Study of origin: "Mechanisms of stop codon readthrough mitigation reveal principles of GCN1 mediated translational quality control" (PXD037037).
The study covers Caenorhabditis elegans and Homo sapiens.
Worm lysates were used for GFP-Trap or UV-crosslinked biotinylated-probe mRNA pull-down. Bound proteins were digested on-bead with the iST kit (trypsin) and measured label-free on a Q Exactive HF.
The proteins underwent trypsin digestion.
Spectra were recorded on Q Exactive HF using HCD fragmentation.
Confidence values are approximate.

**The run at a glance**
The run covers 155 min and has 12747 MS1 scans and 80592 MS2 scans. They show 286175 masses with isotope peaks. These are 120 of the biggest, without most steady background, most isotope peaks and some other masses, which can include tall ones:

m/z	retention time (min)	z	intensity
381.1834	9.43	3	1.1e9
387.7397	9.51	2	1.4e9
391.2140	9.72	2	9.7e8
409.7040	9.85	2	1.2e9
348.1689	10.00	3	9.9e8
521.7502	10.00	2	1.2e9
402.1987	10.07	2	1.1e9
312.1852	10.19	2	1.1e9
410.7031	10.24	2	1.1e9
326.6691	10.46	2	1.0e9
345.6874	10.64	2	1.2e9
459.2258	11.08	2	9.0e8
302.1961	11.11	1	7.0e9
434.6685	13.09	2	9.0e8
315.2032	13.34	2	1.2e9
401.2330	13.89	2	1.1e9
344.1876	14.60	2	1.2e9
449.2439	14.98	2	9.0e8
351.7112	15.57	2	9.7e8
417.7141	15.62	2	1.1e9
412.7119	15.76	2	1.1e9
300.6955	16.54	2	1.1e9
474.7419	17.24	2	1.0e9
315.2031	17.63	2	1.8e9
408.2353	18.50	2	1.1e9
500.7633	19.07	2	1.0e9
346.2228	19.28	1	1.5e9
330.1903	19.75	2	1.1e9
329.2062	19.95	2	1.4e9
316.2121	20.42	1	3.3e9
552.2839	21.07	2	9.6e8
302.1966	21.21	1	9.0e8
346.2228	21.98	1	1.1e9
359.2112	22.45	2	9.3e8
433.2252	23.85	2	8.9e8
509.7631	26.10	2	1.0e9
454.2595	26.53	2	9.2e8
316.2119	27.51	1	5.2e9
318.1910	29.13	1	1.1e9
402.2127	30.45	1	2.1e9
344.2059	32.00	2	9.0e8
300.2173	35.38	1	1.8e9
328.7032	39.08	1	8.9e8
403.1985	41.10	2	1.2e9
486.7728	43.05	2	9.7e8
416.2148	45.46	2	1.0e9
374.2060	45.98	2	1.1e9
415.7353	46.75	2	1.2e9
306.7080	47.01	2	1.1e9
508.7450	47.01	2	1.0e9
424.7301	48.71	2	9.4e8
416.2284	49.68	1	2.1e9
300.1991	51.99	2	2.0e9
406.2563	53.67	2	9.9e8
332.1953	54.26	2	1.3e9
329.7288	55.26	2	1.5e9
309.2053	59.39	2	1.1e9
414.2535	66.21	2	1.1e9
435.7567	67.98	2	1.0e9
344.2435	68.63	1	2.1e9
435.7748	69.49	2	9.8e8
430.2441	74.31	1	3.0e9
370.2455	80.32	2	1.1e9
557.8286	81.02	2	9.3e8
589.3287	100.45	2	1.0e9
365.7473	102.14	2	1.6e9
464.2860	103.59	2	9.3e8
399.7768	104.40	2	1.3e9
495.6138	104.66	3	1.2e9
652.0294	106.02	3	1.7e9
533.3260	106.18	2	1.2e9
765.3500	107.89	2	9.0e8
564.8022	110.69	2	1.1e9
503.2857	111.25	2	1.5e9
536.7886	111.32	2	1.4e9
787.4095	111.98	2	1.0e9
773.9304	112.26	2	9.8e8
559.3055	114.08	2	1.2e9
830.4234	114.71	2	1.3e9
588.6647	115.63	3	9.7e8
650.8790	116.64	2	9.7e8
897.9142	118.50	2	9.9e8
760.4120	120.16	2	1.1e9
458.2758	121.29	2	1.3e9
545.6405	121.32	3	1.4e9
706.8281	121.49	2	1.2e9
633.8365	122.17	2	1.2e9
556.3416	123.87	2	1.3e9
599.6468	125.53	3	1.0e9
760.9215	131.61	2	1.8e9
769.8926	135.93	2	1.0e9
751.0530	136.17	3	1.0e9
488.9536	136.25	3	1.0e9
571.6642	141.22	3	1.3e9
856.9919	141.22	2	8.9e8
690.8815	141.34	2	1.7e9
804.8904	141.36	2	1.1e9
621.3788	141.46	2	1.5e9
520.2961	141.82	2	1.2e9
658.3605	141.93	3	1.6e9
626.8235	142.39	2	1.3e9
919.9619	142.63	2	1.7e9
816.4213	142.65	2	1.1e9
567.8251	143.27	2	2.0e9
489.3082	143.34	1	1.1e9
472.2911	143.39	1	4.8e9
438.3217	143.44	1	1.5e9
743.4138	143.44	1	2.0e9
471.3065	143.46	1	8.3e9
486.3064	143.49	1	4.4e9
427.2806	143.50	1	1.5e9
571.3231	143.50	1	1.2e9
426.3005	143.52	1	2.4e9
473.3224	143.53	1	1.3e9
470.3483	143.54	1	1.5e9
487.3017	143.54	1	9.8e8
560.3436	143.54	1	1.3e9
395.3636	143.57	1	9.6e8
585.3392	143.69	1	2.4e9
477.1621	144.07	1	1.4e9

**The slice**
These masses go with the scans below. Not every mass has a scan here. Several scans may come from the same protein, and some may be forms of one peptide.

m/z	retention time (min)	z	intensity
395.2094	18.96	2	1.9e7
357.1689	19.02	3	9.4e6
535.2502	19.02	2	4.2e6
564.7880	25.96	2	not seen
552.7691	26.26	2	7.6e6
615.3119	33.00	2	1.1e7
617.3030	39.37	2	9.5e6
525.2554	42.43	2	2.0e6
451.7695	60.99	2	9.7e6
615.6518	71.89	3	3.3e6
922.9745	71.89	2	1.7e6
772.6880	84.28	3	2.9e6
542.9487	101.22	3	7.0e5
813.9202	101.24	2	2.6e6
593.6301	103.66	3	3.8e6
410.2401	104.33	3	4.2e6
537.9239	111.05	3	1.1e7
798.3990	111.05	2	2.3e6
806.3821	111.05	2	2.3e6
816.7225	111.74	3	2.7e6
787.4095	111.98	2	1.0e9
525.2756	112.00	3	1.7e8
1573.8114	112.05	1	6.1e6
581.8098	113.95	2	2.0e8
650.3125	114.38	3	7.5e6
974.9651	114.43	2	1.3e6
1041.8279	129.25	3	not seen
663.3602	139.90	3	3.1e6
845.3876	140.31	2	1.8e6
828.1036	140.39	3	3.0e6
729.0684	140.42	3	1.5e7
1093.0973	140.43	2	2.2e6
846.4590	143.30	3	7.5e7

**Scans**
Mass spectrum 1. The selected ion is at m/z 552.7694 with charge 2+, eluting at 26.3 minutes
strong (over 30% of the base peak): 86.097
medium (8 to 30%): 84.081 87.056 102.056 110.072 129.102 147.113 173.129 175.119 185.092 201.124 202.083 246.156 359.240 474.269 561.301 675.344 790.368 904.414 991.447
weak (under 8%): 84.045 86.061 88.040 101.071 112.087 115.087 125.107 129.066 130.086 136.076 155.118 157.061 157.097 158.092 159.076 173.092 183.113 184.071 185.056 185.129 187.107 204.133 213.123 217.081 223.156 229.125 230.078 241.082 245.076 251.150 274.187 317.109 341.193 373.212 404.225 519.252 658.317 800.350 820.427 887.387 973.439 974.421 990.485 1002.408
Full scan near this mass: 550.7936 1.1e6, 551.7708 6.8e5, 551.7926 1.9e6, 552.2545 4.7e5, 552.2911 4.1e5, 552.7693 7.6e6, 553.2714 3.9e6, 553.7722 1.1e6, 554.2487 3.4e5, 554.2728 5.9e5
Putative IDs: {"LSNDNSDLAR": "near certain, 99%"}
From: Myosin-1 (myo-1, P02567)
Fragment matches:
L/I immonium: 86.10
N immonium: 87.06
D immonium: 88.04
R-NH3 immonium: 112.09
y1-NH3: 158.09
a2: 173.13
y1: 175.12
b2-H2O: 183.11
internal SN-H2O: 184.07
internal LA: 185.13
b2: 201.12
internal SN: 202.08
internal ND: 230.08
y2: 246.16
internal SND: 317.11
y3: 359.24
y4: 474.27
y5: 561.30
y6-NH3: 658.32
y6: 675.34
y7: 790.37
y8-NH3: 887.39
y8: 904.41
y9-H2O: 973.44
y9-NH3: 974.42
y9: 991.45

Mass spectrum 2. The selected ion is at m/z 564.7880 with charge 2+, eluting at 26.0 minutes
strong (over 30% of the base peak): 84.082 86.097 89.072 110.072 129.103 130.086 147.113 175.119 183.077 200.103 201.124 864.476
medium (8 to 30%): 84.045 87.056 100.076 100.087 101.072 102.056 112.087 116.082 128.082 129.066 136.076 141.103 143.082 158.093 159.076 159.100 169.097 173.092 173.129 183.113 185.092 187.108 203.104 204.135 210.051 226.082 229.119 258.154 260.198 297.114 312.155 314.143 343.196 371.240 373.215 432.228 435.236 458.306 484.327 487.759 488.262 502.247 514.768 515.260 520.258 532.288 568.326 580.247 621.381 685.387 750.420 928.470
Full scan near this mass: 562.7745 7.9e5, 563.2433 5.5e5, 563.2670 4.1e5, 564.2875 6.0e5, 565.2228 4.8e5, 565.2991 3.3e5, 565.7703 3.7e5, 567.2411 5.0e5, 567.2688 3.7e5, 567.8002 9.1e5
Putative IDs: {"AQNEHLLM(ox)R at M+1": "near certain, 98%"}
From: Pre-mRNA-splicing factor SPF27 (bcas-2, Q22417)
Fragment matches:
E-H2O immonium: 84.05
L/I immonium: 86.10
N immonium: 87.06
Q immonium: 101.07
E immonium: 102.06
H immonium: 110.07
R-NH3 immonium: 112.09
y1-NH3: 158.09
y1: 175.12
b2-NH3: 183.08
b2: 200.10
b3: 314.14
y5 2+: 343.20
y3-CH4SO: 371.24
y3: 435.24
y4-CH4SO: 484.33
y8-NH3 2+: 520.26
precursor-CH4SO 2+: 532.29
b5: 580.25
y5-CH4SO: 621.38
y5: 685.39
y7-CH4SO: 864.48
y7: 928.47

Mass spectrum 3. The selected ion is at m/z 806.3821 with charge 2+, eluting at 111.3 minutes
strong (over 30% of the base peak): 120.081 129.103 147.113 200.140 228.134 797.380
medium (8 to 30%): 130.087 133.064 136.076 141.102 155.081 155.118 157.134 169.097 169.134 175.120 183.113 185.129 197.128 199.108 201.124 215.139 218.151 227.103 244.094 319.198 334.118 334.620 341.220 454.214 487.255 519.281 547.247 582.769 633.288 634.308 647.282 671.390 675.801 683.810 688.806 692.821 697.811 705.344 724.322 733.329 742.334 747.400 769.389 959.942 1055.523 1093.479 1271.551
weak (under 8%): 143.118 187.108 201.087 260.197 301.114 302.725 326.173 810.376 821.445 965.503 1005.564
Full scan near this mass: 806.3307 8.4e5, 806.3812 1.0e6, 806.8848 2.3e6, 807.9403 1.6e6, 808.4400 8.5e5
Putative IDs: {"NILSAVGVDADAETAK + a calcium ion in place of two protons (+37.947 Da) (site open)": "very likely, 90%"}
From: Large ribosomal subunit protein P2 (rplp-2.2, Q9U1X9)
Fragment matches:
y1-H2O: 129.10
y1-NH3: 130.09
y1: 147.11
a2: 200.14
y2-NH3: 201.12
y2: 218.15
b2: 228.13
y3: 319.20
b3: 341.22
y5: 519.28
y6: 634.31
y14-H2O 2+: 683.81
y14 2+: 692.82
y7: 705.34
precursor-H2O 2+: 797.38
b11: 1093.48
y13: 1271.55

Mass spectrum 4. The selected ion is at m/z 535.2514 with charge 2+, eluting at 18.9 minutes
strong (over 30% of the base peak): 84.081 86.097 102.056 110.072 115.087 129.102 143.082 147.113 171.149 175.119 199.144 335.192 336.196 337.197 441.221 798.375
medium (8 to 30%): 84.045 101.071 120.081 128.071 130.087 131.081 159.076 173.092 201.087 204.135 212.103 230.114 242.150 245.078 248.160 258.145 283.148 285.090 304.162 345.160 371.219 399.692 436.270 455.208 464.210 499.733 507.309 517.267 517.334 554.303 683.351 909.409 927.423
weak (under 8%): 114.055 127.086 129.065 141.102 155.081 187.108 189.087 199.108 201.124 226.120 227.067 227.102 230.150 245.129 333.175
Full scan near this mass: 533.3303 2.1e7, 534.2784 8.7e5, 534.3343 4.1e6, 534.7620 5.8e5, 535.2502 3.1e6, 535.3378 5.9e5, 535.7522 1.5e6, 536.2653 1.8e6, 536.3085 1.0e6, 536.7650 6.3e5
Putative IDs: {"AAEDELHER": "near certain, 99%"}
From: Myosin-1 (myo-1, P02567)
Fragment matches:
E-H2O immonium: 84.05
L/I immonium: 86.10
E immonium: 102.06
H immonium: 110.07
a2: 115.09
b2: 143.08
y1: 175.12
y2: 304.16
y5-H2O 2+: 333.18
y6 2+: 399.69
y3: 441.22
y7-H2O 2+: 455.21
y7 2+: 464.21
y8 2+: 499.73
y4: 554.30
y5: 683.35
y6: 798.38
y7-H2O: 909.41
y7: 927.42

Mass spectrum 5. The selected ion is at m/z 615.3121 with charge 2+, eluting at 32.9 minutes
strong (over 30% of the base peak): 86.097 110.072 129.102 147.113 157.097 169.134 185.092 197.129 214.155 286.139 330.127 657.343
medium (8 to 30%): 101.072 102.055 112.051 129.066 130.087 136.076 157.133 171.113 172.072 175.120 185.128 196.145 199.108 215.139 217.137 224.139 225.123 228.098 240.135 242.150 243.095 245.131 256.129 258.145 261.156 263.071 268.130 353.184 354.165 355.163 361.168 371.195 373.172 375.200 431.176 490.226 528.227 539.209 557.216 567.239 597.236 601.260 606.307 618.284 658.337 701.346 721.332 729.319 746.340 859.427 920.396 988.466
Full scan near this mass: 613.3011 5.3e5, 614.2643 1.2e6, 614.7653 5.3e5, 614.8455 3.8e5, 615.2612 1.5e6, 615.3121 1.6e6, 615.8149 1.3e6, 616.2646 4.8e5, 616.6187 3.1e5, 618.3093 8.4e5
Putative IDs: {"QLEIQQDNNK": "near certain, 99%"}
From: Myosin-1 (myo-1, P02567)
Fragment matches:
L/I immonium: 86.10
a1: 101.07
E immonium: 102.06
y1-H2O: 129.10
y1-NH3: 130.09
y1: 147.11
a2: 214.16
b2-H2O: 224.14
b2-NH3: 225.12
b2: 242.15
y2: 261.16
b3-H2O: 353.18
b3-NH3: 354.17
b3: 371.20
y3: 375.20
y4: 490.23
y5-NH3: 601.26
precursor-H2O 2+: 606.31
y5: 618.28
y6-NH3: 729.32
y6: 746.34
y7: 859.43
y8: 988.47

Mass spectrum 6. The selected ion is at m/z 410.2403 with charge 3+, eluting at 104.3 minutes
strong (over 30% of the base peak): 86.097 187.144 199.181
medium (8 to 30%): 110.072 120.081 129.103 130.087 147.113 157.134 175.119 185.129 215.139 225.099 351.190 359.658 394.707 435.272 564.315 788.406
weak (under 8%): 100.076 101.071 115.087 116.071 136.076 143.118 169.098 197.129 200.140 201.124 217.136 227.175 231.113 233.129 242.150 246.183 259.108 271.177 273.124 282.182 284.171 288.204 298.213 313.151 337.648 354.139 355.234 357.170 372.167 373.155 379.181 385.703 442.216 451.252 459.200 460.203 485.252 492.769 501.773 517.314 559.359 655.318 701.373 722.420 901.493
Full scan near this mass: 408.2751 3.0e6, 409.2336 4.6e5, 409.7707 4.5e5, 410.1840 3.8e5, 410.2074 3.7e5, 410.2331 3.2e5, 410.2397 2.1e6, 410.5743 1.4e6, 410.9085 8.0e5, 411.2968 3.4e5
Putative IDs: {"LITLSHEFLR": "near certain, 99%"}
From: Inositol 1,4,5-trisphosphate receptor itr-1 (itr-1, Q9Y0A1)
Fragment matches:
L/I immonium: 86.10
H immonium: 110.07
F immonium: 120.08
y1: 175.12
internal IT-CO: 187.14
internal IT-H2O: 197.13
a2: 199.18
internal LS: 201.12
internal IT: 215.14
internal SH: 225.10
b2: 227.18
y2-NH3: 271.18
y2: 288.20
y5 2+: 351.19
internal SHE: 354.14
y6-H2O 2+: 385.70
y6 2+: 394.71
y3: 435.27
y7 2+: 451.25
y8-H2O 2+: 492.77
y8 2+: 501.77
y4: 564.32
y5: 701.37
y6: 788.41
y7: 901.49

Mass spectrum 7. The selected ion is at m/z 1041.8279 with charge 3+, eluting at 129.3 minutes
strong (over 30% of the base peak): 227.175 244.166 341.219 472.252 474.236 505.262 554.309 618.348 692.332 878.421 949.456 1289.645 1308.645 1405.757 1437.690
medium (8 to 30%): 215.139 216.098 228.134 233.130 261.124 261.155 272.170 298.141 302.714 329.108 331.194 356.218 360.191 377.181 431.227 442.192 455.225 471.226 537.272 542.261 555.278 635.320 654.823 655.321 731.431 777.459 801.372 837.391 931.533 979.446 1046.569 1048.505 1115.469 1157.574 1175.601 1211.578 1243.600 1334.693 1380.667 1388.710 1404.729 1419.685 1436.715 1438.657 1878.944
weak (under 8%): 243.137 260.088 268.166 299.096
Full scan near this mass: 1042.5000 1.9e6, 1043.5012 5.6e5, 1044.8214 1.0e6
Putative IDs: {"LSDGSINNQSNLNDSQFNEDSLIISSSPK": "very likely, 90%"}
From: Emerin homolog 1 (emr-1, O01971)
Fragment matches:
y2: 244.17
internal SDG: 260.09
b3-H2O: 298.14
y3: 331.19
b5-H2O: 442.19
y5: 505.26
b6-H2O: 555.28
y6: 618.35
y7: 731.43
b8: 801.37
y9: 931.53
y10: 1046.57
y11: 1175.60
b12: 1243.60
y12: 1289.65
y13-NH3: 1419.69
y13: 1436.72

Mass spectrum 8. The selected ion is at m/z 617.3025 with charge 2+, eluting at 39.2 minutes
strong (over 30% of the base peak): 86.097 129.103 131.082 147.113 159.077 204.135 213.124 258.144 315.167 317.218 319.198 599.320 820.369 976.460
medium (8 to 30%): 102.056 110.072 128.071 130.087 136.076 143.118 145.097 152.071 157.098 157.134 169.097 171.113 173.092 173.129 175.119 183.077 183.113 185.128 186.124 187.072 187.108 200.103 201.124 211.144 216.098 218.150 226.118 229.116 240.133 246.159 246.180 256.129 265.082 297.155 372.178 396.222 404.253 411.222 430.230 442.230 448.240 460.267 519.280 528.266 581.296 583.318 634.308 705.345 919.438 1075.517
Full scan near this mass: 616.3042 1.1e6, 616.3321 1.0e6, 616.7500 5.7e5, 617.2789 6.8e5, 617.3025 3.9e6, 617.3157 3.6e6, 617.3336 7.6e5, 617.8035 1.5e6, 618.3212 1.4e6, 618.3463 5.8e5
Compared with scan 3, this peptide measures about 378.16 Da lighter. The peaks in common include that scan's y1, y2, y3, y5, y6 and y7.
Putative IDs: {"SAVGVDADAETAK": "near certain, 99%"}
From: Large ribosomal subunit protein P2 (rplp-2.2, Q9U1X9)
Fragment matches:
E immonium: 102.06
y1-H2O: 129.10
y1-NH3: 130.09
a2: 131.08
internal AV-CO: 143.12
internal TA-CO: 145.10
y1: 147.11
internal VG: 157.10
b2: 159.08
internal AV: 171.11
internal TA: 173.09
internal DA: 187.07
y2-NH3: 201.12
y2: 218.15
b3-H2O: 240.13
b3: 258.14
b4-H2O: 297.16
b4: 315.17
y3: 319.20
b5-H2O: 396.22
y4-H2O: 430.23
y4: 448.24
y5: 519.28
y6: 634.31
y7: 705.35
y8: 820.37
y9: 919.44
y10: 976.46
y11: 1075.52

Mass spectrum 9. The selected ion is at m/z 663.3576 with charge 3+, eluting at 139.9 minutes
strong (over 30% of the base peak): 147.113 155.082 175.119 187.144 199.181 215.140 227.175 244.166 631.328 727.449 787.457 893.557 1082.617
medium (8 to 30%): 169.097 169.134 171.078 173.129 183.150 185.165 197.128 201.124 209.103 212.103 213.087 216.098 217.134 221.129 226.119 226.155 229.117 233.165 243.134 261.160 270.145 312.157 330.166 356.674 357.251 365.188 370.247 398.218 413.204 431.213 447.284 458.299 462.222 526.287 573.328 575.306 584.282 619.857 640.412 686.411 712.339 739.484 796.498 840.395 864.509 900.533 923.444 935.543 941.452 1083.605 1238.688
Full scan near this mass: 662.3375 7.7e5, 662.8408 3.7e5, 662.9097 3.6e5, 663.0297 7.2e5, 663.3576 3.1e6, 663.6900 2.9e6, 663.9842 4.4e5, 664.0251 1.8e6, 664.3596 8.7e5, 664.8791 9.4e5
Putative IDs: {"LFHADQQTFLTLDTIPK": "near certain, 99%"}
From: Inositol 1,4,5-trisphosphate receptor itr-1 (itr-1, Q9Y0A1)
Fragment matches:
y1: 147.11
y2-H2O: 226.16
a2: 233.17
y2: 244.17
b2: 261.16
internal TLD-H2O: 312.16
internal TLD: 330.17
b6 2+: 356.67
y3: 357.25
b3: 398.22
internal TLDT: 431.21
y4: 458.30
b8-H2O 2+: 462.22
y5: 573.33
b5: 584.28
y6: 686.41
b6: 712.34
y7: 787.46
b7: 840.40
y8: 900.53
b8-H2O: 923.44
b8: 941.45

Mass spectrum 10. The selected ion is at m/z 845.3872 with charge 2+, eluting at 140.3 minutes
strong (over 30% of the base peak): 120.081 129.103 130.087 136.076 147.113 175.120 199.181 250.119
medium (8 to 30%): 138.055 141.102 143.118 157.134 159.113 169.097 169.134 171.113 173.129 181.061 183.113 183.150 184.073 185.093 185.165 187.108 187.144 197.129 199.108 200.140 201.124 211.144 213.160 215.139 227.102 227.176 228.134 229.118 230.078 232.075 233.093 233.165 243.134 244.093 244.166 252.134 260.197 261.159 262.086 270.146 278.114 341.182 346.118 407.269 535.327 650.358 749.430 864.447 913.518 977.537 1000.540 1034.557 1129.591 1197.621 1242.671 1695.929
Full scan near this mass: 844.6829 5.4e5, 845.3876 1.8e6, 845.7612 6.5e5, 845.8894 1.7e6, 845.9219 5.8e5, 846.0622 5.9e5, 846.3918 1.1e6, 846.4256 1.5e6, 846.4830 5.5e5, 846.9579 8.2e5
Putative IDs: {"AC(cam)NM(ox)YGIDVDQFLK": "near certain, 99%"}
From: Myosin-1 (myo-1, P02567)
Fragment matches:
F immonium: 120.08
y1-H2O: 129.10
y1-NH3: 130.09
Y immonium: 136.08
y1: 147.11
b2: 232.08
y2: 260.20
b3: 346.12
y3: 407.27
y4: 535.33
y5: 650.36
y6: 749.43
y7: 864.45
y8: 977.54
y9: 1034.56
y10: 1197.62
Likely interfering peptide: NYFNDNAPTAALLESPIAEEARK, 3+, precursor 845.43. Ions: b2 278.11, y8 913.52, y10 1129.59, y11 1242.67, y16 1695.93

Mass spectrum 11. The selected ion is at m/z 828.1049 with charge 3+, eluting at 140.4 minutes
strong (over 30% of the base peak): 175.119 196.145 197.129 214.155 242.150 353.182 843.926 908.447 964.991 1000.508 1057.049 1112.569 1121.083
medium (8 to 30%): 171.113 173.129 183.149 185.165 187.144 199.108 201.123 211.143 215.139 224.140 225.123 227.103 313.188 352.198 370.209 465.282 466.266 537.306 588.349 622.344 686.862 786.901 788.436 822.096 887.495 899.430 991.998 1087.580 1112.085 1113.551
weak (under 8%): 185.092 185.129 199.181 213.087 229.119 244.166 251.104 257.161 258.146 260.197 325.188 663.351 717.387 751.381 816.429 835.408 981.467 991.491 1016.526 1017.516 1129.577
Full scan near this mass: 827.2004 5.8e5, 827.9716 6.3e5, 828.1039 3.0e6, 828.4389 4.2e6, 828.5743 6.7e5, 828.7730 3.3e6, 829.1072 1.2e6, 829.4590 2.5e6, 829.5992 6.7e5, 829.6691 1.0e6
Putative IDs: {"QIQLALENAEERAEVAENSLVR": "near certain, 99%"}
From: Myosin-1 (myo-1, P02567)
Fragment matches:
internal VA: 171.11
internal SL-CO: 173.13
y1: 175.12
internal LA: 185.13
internal SL: 201.12
a2: 214.16
b2-H2O: 224.14
b2-NH3: 225.12
internal EV: 229.12
b2: 242.15
y2-NH3: 257.16
internal QLA: 313.19
b3-H2O: 352.20
b3-NH3: 353.18
b3: 370.21
b4-H2O: 465.28
b4-NH3: 466.27
b5-NH3: 537.31
y5: 588.35
y11 2+: 622.34
y12 2+: 686.86
y6: 717.39
y13 2+: 751.38
y14 2+: 786.90
y7: 788.44
precursor-H2O 3+: 822.10
y15-NH3 2+: 835.41
y15 2+: 843.93
y8: 887.50
y16-H2O 2+: 899.43
y16 2+: 908.45
y17 2+: 964.99
y18-H2O 2+: 991.49
y18-NH3 2+: 992.00
y18 2+: 1000.51
y9: 1016.53
y19 2+: 1057.05
y10: 1087.58
y20-H2O 2+: 1112.09
y20-NH3 2+: 1112.57
y20 2+: 1121.08

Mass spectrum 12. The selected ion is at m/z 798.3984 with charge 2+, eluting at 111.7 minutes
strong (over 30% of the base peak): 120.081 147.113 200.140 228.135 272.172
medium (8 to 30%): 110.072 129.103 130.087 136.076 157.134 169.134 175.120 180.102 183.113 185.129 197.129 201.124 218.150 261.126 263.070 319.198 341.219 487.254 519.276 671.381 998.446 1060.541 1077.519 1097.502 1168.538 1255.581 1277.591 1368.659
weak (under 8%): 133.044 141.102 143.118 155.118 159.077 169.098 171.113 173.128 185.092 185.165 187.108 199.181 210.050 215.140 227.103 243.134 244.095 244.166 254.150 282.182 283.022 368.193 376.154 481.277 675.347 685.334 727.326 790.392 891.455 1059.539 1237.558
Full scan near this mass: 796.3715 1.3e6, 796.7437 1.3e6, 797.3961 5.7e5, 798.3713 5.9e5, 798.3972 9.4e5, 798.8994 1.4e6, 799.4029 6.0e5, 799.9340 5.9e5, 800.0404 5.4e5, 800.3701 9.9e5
Against scan 3, this peptide measures about 15.97 Da lighter. Recurring here: scan 3's b2, b3, y1, y2, y3 and y5. Moved by the same mass: that scan's b11 to 1077.52, y13 to 1255.58.
Putative IDs: {"NILSAVGVDADAETAK with a sodium ion in place of a proton (+21.982 Da); the site is not settled": "very likely, 90%"}
From: Large ribosomal subunit protein P2 (rplp-2.2, Q9U1X9)
Fragment matches:
y1-H2O: 129.10
y1-NH3: 130.09
internal AV-CO: 143.12
y1: 147.11
internal SA: 159.08
internal AV: 171.11
a2: 200.14
y2-NH3: 201.12
y2: 218.15
b2: 228.14
y3: 319.20
b3: 341.22
b5-H2O: 481.28
y5: 519.28
y7: 727.33
y10: 998.45
b11: 1077.52
y11: 1097.50
y12: 1168.54
y13-H2O: 1237.56
y13: 1255.58
b13: 1277.59
y14: 1368.66

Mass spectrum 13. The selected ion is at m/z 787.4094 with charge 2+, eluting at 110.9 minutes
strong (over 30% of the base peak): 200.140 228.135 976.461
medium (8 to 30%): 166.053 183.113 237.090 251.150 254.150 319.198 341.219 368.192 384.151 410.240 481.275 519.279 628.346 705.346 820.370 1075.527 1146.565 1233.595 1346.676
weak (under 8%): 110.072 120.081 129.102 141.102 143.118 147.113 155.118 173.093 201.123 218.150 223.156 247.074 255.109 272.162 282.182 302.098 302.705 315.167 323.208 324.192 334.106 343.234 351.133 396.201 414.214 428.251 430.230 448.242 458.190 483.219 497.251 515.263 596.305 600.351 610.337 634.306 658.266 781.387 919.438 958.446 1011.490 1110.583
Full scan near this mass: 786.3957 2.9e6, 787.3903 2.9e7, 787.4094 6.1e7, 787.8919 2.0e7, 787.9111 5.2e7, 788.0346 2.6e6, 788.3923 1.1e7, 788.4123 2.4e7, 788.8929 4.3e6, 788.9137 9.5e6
Against scan 12, the neutral mass is about 21.98 Da lighter. The peaks in common include scan 12's b2, b3, y1, y2, y3 and y5. Shifted by that mass: scan 12's y7 to 705.35, y10 to 976.46, y11 to 1075.53, y12 to 1146.57, y13 to 1233.60.
Putative IDs: {"NILSAVGVDADAETAK": "near certain, 99%"}
From: Large ribosomal subunit protein P2 (rplp-2.2, Q9U1X9)
Fragment matches:
y1-H2O: 129.10
y1: 147.11
internal TA: 173.09
a2: 200.14
y2-NH3: 201.12
y2: 218.15
b2: 228.14
internal LSA-H2O: 254.15
internal LSA: 272.16
internal DAD: 302.10
internal SAVG: 315.17
y3: 319.20
b3-H2O: 323.21
b3-NH3: 324.19
b3: 341.22
b4-H2O: 410.24
b4: 428.25
y4-H2O: 430.23
y4: 448.24
b5-H2O: 481.28
y5: 519.28
y6: 634.31
y7: 705.35
y8: 820.37
y9: 919.44
y10-H2O: 958.45
y10: 976.46
y11: 1075.53
y12: 1146.57
y13: 1233.60
y14: 1346.68

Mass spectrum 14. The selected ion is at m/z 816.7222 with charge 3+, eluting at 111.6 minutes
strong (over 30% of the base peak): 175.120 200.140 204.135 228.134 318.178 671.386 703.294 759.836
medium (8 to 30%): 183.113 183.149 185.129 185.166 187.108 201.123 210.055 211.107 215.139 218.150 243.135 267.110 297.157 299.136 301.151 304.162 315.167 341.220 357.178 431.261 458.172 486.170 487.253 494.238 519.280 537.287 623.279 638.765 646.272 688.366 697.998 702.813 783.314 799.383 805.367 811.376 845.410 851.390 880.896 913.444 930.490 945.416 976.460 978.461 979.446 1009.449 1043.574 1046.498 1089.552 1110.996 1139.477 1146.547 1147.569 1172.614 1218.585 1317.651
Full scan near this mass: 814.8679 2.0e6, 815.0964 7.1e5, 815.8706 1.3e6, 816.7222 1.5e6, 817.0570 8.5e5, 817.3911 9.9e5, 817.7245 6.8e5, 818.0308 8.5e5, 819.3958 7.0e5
Putative IDs: {"NLEHELDQC(cam)HELLEEQINGK": "near certain, 99%"}
From: Myosin-1 (myo-1, P02567)
Fragment matches:
y2-NH3: 187.11
a2: 200.14
y2: 204.14
b2-NH3: 211.11
internal LE-CO: 215.14
b2: 228.13
internal LE: 243.14
internal EH: 267.11
y3-NH3: 301.15
y3: 318.18
b3: 357.18
y4: 431.26
b4: 494.24
b5: 623.28
b10 2+: 638.77
y6: 688.37
y17 3+: 698.00
b11 2+: 703.29
b12 2+: 759.84
y13 2+: 799.38
b7: 851.39
b14 2+: 880.90
y15 2+: 913.44
y8: 930.49
b15 2+: 945.42
b8: 979.45
b16 2+: 1009.45
y9: 1043.57
y17 2+: 1046.50
b9: 1139.48
y10: 1172.61

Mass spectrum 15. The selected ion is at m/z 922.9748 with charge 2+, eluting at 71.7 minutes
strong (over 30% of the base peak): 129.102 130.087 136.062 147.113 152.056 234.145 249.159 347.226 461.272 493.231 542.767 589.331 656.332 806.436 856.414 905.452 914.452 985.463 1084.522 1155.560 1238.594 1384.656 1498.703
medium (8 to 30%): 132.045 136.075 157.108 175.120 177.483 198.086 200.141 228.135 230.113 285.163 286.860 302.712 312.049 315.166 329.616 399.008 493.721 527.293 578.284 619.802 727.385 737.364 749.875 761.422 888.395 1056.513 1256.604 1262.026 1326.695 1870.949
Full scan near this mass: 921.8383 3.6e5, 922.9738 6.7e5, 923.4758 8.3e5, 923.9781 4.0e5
Putative IDs: {"RQIEEAEEVATQNLSK": "near certain, 99%"}
From: Myosin-1 (myo-1, P02567)
Fragment matches:
y1-H2O: 129.10
y1-NH3: 130.09
y1: 147.11
internal NL: 228.14
internal TQ: 230.11
y2: 234.15
b2: 285.16
internal NLS: 315.17
y3: 347.23
y4: 461.27
b8 2+: 493.23
b4: 527.29
b9 2+: 542.77
b10 2+: 578.28
y5: 589.33
b11-H2O 2+: 619.80
b5: 656.33
b6: 727.39
b13 2+: 749.88
y7: 761.42
b7: 856.41
precursor-NH3 2+: 914.45
b8: 985.46
b9: 1084.52
b10: 1155.56
b11-H2O: 1238.59
b11: 1256.60
b12: 1384.66
b13: 1498.70

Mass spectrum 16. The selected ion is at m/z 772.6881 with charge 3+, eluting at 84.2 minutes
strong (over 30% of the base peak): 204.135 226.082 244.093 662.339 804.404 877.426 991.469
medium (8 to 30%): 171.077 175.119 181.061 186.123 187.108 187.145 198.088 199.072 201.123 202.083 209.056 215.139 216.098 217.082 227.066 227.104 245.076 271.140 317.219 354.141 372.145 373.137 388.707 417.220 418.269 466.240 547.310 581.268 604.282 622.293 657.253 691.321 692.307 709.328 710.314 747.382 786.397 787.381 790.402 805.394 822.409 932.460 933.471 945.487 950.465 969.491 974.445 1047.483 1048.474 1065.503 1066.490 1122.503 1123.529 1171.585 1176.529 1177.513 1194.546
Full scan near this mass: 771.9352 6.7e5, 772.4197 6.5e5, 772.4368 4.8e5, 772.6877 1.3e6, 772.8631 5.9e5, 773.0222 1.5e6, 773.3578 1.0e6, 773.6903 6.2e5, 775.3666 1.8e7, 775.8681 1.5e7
Putative IDs: {"ENQIHSLQDEMNSQDETIGK": "near certain, 99%"}
From: Myosin-1 (myo-1, P02567)
Fragment matches:
y2-H2O: 186.12
y2-NH3: 187.11
internal TI-CO: 187.15
y4-NH3 2+: 201.12
internal NS: 202.08
y2: 204.14
internal TI: 215.14
a2: 216.10
internal DE-CO: 217.08
b2-H2O: 226.08
b2-NH3: 227.07
b2: 244.09
internal DE: 245.08
y3: 317.22
b3-H2O: 354.14
b3: 372.15
internal QDE: 373.14
y4: 418.27
internal QIHS: 466.24
y5: 547.31
b5-H2O: 604.28
b5: 622.29
y6: 662.34
b6-H2O: 691.32
b6-NH3: 692.31
b6: 709.33
y7: 790.40
b7-H2O: 804.40
b7-NH3: 805.39
b7: 822.41
y8: 877.43
b8-H2O: 932.46
b8: 950.47
y9-NH3: 974.45
y9: 991.47
b9-H2O: 1047.48
b9-NH3: 1048.47
b9: 1065.50
y10: 1122.50
b10-H2O: 1176.53
b10-NH3: 1177.51
b10: 1194.55

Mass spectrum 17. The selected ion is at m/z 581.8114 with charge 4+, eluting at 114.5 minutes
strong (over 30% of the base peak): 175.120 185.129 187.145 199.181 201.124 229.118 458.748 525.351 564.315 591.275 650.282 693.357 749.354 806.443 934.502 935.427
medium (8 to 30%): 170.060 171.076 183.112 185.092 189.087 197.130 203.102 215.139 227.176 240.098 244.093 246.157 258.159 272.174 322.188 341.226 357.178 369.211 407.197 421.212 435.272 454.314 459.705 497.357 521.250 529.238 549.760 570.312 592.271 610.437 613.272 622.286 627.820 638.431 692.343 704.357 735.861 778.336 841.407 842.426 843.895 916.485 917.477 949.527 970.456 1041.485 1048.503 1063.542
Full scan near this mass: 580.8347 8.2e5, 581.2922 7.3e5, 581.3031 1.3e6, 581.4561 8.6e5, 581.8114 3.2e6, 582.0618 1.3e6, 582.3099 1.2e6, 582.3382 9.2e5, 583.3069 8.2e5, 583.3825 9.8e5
Putative IDs: {"RLAIALSESEDLAHRIEASDK": "very likely, 90%"}
From: Myosin-1 (myo-1, P02567)
Fragment matches:
b3: 341.23
b4: 454.31
a5: 497.36
b5: 525.35
y10 2+: 570.31
a6: 610.44
y11 2+: 627.82
b6: 638.43
y12 2+: 692.34
y13 2+: 735.86
y15 2+: 843.90
Likely interfering peptide: VEQLEEIFR, 2+, precursor 581.81. Ions: b2 229.12, y2 322.19, y3 435.27, y4 564.32, y5 693.36, y8 1063.54

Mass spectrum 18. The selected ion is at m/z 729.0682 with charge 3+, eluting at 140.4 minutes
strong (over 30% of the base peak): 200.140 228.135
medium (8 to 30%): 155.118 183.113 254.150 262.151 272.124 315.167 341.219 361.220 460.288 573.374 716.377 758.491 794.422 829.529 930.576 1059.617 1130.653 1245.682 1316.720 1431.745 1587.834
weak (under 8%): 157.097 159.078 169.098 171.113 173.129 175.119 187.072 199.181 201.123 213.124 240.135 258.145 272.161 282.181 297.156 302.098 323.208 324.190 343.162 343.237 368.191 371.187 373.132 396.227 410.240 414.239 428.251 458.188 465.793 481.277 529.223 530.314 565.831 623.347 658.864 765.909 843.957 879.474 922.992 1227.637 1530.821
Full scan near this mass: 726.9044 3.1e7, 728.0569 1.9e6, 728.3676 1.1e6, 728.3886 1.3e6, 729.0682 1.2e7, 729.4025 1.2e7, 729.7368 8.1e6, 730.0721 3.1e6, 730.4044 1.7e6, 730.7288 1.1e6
Against scan 13, the neutral mass is about 611.38 Da heavier. Recurring here: that scan's b2, b3 and b4. Moved by the same mass: scan 13's y1 to 758.49 (y6 here), y2 to 829.53 (y7 here), y3 to 930.58 (y8 here), y4 to 1059.62 (y9 here), y5 to 1130.65 (y10 here).
Putative IDs: {"NILSAVGVDADAETAK(cam)LVVSR": "very likely, 90%"}
From: Large ribosomal subunit protein P2 (rplp-2.2, Q9U1X9)
Fragment matches:
internal VG: 157.10
internal SA: 159.08
internal AV: 171.11
internal LS-CO: 173.13
y1: 175.12
internal LS-H2O: 183.11
internal DA: 187.07
a2: 200.14
internal LS: 201.12
b2: 228.14
internal SAV-H2O: 240.14
internal LSA-H2O: 254.15
internal SAV: 258.15
y2: 262.15
internal GVD: 272.12
internal LSA: 272.16
internal DAD: 302.10
internal SAVG: 315.17
b3-H2O: 323.21
b3-NH3: 324.19
b3: 341.22
internal GVDA: 343.16
y3: 361.22
b4-H2O: 410.24
b4: 428.25
y4: 460.29
y8 2+: 465.79
b5-H2O: 481.28
y9 2+: 530.31
y10 2+: 565.83
y5: 573.37
y11 2+: 623.35
y12 2+: 658.86
y13 2+: 716.38
y6: 758.49
y14 2+: 765.91
y15 2+: 794.42
y7: 829.53
y16 2+: 843.96
y17 2+: 879.47
y18 2+: 922.99
y8: 930.58
y9: 1059.62
y10: 1130.65
y11: 1245.68
y12: 1316.72
y13: 1431.75
y14: 1530.82
y15: 1587.83

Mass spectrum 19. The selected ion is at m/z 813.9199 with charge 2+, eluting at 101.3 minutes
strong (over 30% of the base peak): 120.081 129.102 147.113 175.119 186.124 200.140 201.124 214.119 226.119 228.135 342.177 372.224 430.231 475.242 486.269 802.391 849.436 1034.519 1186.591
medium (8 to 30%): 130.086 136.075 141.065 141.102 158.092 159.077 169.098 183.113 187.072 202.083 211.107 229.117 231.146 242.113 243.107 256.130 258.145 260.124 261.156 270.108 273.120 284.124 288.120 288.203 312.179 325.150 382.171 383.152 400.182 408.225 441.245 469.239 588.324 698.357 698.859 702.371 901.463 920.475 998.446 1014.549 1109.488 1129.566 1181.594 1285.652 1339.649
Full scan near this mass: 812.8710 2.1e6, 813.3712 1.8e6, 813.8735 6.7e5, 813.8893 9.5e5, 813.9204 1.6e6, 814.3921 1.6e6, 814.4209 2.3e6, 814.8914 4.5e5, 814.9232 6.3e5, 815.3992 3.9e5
Putative IDs: {"NVQVGDIVGC(cam)VNPQK": "near certain, 99%"}
From: Peptidase S26 domain-containing protein (immp-1, Q9XVD2)
Fragment matches:
y1-H2O: 129.10
y1-NH3: 130.09
y1: 147.11
a2: 186.12
internal VQ-CO: 200.14
internal DI-CO: 201.12
b2: 214.12
internal PQ: 226.12
internal VQ: 228.14
internal DI: 229.12
y2-NH3: 258.15
b3-NH3: 325.15
b3: 342.18
y3: 372.22
internal QVGD: 400.18
b4: 441.25
y4-NH3: 469.24
y4: 486.27
y13-H2O 2+: 698.36
y13-NH3 2+: 698.86
y7: 802.39
y8: 901.46
y9: 1014.55
y10: 1129.57
y11: 1186.59
y12: 1285.65

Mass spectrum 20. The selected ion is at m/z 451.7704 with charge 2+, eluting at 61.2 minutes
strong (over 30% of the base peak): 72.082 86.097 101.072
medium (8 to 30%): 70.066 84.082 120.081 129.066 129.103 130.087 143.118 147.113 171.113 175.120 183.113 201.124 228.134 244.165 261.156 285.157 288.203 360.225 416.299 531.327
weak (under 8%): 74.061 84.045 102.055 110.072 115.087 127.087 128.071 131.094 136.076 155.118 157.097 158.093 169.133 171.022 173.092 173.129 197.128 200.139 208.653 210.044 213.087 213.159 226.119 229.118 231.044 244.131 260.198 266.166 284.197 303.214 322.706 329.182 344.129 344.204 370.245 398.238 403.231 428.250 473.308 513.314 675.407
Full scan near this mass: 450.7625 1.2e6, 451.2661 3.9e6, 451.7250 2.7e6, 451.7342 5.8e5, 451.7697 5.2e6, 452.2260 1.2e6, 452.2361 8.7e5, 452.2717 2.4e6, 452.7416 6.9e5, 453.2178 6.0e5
Putative IDs: unknown

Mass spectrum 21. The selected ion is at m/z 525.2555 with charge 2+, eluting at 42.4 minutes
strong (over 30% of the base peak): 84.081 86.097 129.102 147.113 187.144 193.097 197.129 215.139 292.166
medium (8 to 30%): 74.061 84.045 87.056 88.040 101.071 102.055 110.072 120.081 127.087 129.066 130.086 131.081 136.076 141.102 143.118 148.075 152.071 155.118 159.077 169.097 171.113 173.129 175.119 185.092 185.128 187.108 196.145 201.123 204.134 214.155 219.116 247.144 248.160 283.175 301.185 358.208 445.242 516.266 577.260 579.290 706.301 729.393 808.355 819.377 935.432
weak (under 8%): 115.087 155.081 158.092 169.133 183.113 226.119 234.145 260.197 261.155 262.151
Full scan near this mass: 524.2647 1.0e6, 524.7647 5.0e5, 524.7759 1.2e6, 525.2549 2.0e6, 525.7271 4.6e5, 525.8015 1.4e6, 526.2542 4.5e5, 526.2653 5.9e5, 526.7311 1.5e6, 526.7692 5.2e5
Putative IDs: {"QLNDEQFR": "very likely, 90%"}
From: Myosin-1 (myo-1, P02567)
Fragment matches:
E-H2O immonium: 84.05
L/I immonium: 86.10
N immonium: 87.06
D immonium: 88.04
a1: 101.07
E immonium: 102.06
F immonium: 120.08
y1-NH3: 158.09
y1: 175.12
a2: 214.16
y4: 579.29
y6: 808.36

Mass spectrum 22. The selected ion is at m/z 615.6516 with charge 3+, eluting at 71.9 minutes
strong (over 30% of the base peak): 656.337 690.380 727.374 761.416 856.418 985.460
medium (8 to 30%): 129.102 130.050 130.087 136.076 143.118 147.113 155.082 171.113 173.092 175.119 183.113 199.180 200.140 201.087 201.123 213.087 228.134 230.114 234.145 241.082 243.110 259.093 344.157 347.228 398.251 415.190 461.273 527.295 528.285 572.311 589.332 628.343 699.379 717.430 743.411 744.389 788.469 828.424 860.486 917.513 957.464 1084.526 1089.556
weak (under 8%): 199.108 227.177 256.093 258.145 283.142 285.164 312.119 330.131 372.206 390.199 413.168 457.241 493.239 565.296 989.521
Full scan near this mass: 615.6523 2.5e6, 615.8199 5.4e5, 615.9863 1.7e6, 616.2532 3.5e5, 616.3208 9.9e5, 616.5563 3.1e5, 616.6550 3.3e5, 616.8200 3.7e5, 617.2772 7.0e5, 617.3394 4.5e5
Same neutral mass as scan 15, at another charge and at about the same time. Recurring here: scan 15's b8 2+, b9, y1, y2, y3, y4, y5 and y7.
Putative IDs: {"RQIEEAEEVATQNLSK": "near certain, 99%"}
From: Myosin-1 (myo-1, P02567)
Fragment matches:
y1-H2O: 129.10
y1-NH3: 130.09
internal VA-CO: 143.12
y1: 147.11
internal AT-H2O: 155.08
internal VA: 171.11
internal AT: 173.09
internal LS-H2O: 183.11
internal NL-CO: 200.14
internal EA: 201.09
internal LS: 201.12
internal NL: 228.13
internal TQ: 230.11
y2: 234.15
internal EE-H2O: 241.08
internal QN: 243.11
internal EE: 259.09
b2: 285.16
internal EEA-H2O: 312.12
internal EEA: 330.13
internal TQN: 344.16
y3: 347.23
y7-H2O 2+: 372.21
b3: 398.25
internal TQNL: 457.24
y4: 461.27
b8 2+: 493.24
b4: 527.30
y5: 589.33
a5: 628.34
b5: 656.34
y6: 690.38
a6: 699.38
b6: 727.37
y7-H2O: 743.41
y7-NH3: 744.39
y7: 761.42
a7: 828.42
b7: 856.42
y8: 860.49
a8: 957.46
b8: 985.46
y9: 989.52
b9: 1084.53

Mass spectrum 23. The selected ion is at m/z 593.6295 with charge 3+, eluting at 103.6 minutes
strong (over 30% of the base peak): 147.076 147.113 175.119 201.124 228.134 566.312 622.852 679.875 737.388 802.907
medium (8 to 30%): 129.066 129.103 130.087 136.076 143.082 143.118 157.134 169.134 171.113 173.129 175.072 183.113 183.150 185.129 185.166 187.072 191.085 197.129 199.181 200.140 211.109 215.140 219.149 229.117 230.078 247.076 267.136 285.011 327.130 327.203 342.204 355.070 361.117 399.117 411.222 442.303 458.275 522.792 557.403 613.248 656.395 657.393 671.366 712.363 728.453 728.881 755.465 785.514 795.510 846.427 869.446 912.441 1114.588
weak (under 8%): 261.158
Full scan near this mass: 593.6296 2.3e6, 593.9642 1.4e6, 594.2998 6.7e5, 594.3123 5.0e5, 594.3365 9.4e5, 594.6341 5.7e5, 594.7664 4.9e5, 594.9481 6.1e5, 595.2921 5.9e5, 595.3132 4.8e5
Putative IDs: {"SSMDNLSEQIETLRR": "near certain, 99%"}
From: Myosin-1 (myo-1, P02567)
Fragment matches:
a2: 147.08
b2: 175.07
y1: 175.12
internal MDN: 361.12
y7 2+: 458.28
y8 2+: 522.79
y9 2+: 566.31
y10 2+: 622.85
y11-NH3 2+: 671.37
y11 2+: 679.88
y12-NH3 2+: 728.88
y12 2+: 737.39
y13 2+: 802.91
y14 2+: 846.43
y9-NH3: 1114.59
Likely interfering peptide: VRTEPEAEIVDVPVVK, 3+, precursor 594.00. Ions: y1 147.11, y4 442.30, y6 656.40, b6 712.36, y7 755.47, b8 912.44

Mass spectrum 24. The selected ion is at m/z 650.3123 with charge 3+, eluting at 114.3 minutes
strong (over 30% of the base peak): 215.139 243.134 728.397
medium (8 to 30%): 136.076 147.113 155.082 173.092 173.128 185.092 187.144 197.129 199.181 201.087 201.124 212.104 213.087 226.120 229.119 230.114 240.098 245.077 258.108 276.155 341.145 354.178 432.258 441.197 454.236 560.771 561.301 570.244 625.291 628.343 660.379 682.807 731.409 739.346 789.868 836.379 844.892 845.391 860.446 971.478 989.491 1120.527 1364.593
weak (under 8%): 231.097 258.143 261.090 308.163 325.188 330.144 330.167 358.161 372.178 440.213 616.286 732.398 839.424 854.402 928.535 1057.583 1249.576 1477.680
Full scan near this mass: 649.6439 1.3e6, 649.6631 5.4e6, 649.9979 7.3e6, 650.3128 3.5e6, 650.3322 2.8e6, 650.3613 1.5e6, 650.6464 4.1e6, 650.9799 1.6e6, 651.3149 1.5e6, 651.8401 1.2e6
Putative IDs: {"LEQTLDEMEEAVEREK": "near certain, 99%"}
From: Myosin-1 (myo-1, P02567)
Fragment matches:
y1: 147.11
internal EA-CO: 173.09
internal EA: 201.09
internal LD-CO: 201.12
internal QT-H2O: 212.10
a2: 215.14
internal LD: 229.12
internal QT: 230.11
internal EQ-H2O: 240.10
b2: 243.13
internal DE: 245.08
internal EQ: 258.11
y2-H2O: 258.14
internal EM: 261.09
y2: 276.16
internal TLD: 330.17
internal LDE: 358.16
y3: 432.26
b4-H2O: 454.24
y9 2+: 560.77
y4: 561.30
y10-H2O 2+: 616.29
y10 2+: 625.29
y11 2+: 682.81
y6: 731.41
y12 2+: 739.35
y13 2+: 789.87
y14-H2O 2+: 844.89
y14-NH3 2+: 845.39
y7: 860.45
y8-H2O: 971.48
y8: 989.49
y9: 1120.53
y10: 1249.58
y11: 1364.59
y12: 1477.68

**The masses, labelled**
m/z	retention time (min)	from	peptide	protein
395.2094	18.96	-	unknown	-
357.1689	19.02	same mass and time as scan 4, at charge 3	AAEDELHER	myo-1
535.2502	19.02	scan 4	AAEDELHER	myo-1
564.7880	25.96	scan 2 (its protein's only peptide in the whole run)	AQNEHLLM(ox)R at M+1	bcas-2 (rests on one peptide)
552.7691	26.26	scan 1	LSNDNSDLAR	myo-1
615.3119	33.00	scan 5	QLEIQQDNNK	myo-1
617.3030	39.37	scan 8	SAVGVDADAETAK	rplp-2.2
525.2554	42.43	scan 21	QLNDEQFR	myo-1
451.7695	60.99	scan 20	unknown	-
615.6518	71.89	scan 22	RQIEEAEEVATQNLSK	myo-1
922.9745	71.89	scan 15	RQIEEAEEVATQNLSK	myo-1
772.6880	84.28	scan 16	ENQIHSLQDEMNSQDETIGK	myo-1
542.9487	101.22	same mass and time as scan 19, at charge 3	NVQVGDIVGC(cam)VNPQK	immp-1
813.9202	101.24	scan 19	NVQVGDIVGC(cam)VNPQK	immp-1
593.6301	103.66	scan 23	SSMDNLSEQIETLRR	myo-1
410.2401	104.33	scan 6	LITLSHEFLR	itr-1
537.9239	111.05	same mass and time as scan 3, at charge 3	NILSAVGVDADAETAK and a calcium ion in place of two protons (+37.947 Da), position not fixed by the fragments	rplp-2.2
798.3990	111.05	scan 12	NILSAVGVDADAETAK with a sodium ion in place of a proton (+21.982 Da) (unlocalised)	rplp-2.2
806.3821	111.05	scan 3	NILSAVGVDADAETAK plus a calcium ion in place of two protons (+37.947 Da), site not determined	rplp-2.2
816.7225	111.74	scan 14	NLEHELDQC(cam)HELLEEQINGK	myo-1
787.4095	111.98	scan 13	NILSAVGVDADAETAK	rplp-2.2
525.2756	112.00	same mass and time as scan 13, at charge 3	NILSAVGVDADAETAK	rplp-2.2
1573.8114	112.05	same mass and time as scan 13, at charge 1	NILSAVGVDADAETAK	rplp-2.2
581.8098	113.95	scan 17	RLAIALSESEDLAHRIEASDK	myo-1
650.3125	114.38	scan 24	LEQTLDEMEEAVEREK	myo-1
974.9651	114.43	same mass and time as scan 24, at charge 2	LEQTLDEMEEAVEREK	myo-1
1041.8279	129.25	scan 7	LSDGSINNQSNLNDSQFNEDSLIISSSPK	emr-1
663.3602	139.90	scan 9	LFHADQQTFLTLDTIPK	itr-1
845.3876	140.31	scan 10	AC(cam)NM(ox)YGIDVDQFLK	myo-1
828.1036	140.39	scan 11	QIQLALENAEERAEVAENSLVR	myo-1
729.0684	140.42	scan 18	NILSAVGVDADAETAK(cam)LVVSR	rplp-2.2
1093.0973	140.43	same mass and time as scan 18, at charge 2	NILSAVGVDADAETAK(cam)LVVSR	rplp-2.2
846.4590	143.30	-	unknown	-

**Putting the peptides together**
- Scans 1, 4, 5, 10, 11, 14, 15, 16, 17, 21, 22, 23 and 24: 12 peptides of Myosin-1 (myo-1, P02567). These scans cover residues 382-395, 757-764, 979-998, 1034-1049, 1163-1172, 1287-1296, 1325-1333, 1342-1361, 1493-1507, 1684-1704, 1887-1902 and 1905-1926 of its 1938 residues.
- Scans 3, 8, 12, 13 and 18: 3 peptides of Large ribosomal subunit protein P2 (rplp-2.2, Q9U1X9). These scans cover residues 25-45 of its 110 residues.
- Scans 6 and 9: 2 peptides of Inositol 1,4,5-trisphosphate receptor itr-1 (itr-1, Q9Y0A1). These scans cover residues 330-346 and 1363-1372 of its 2892 residues.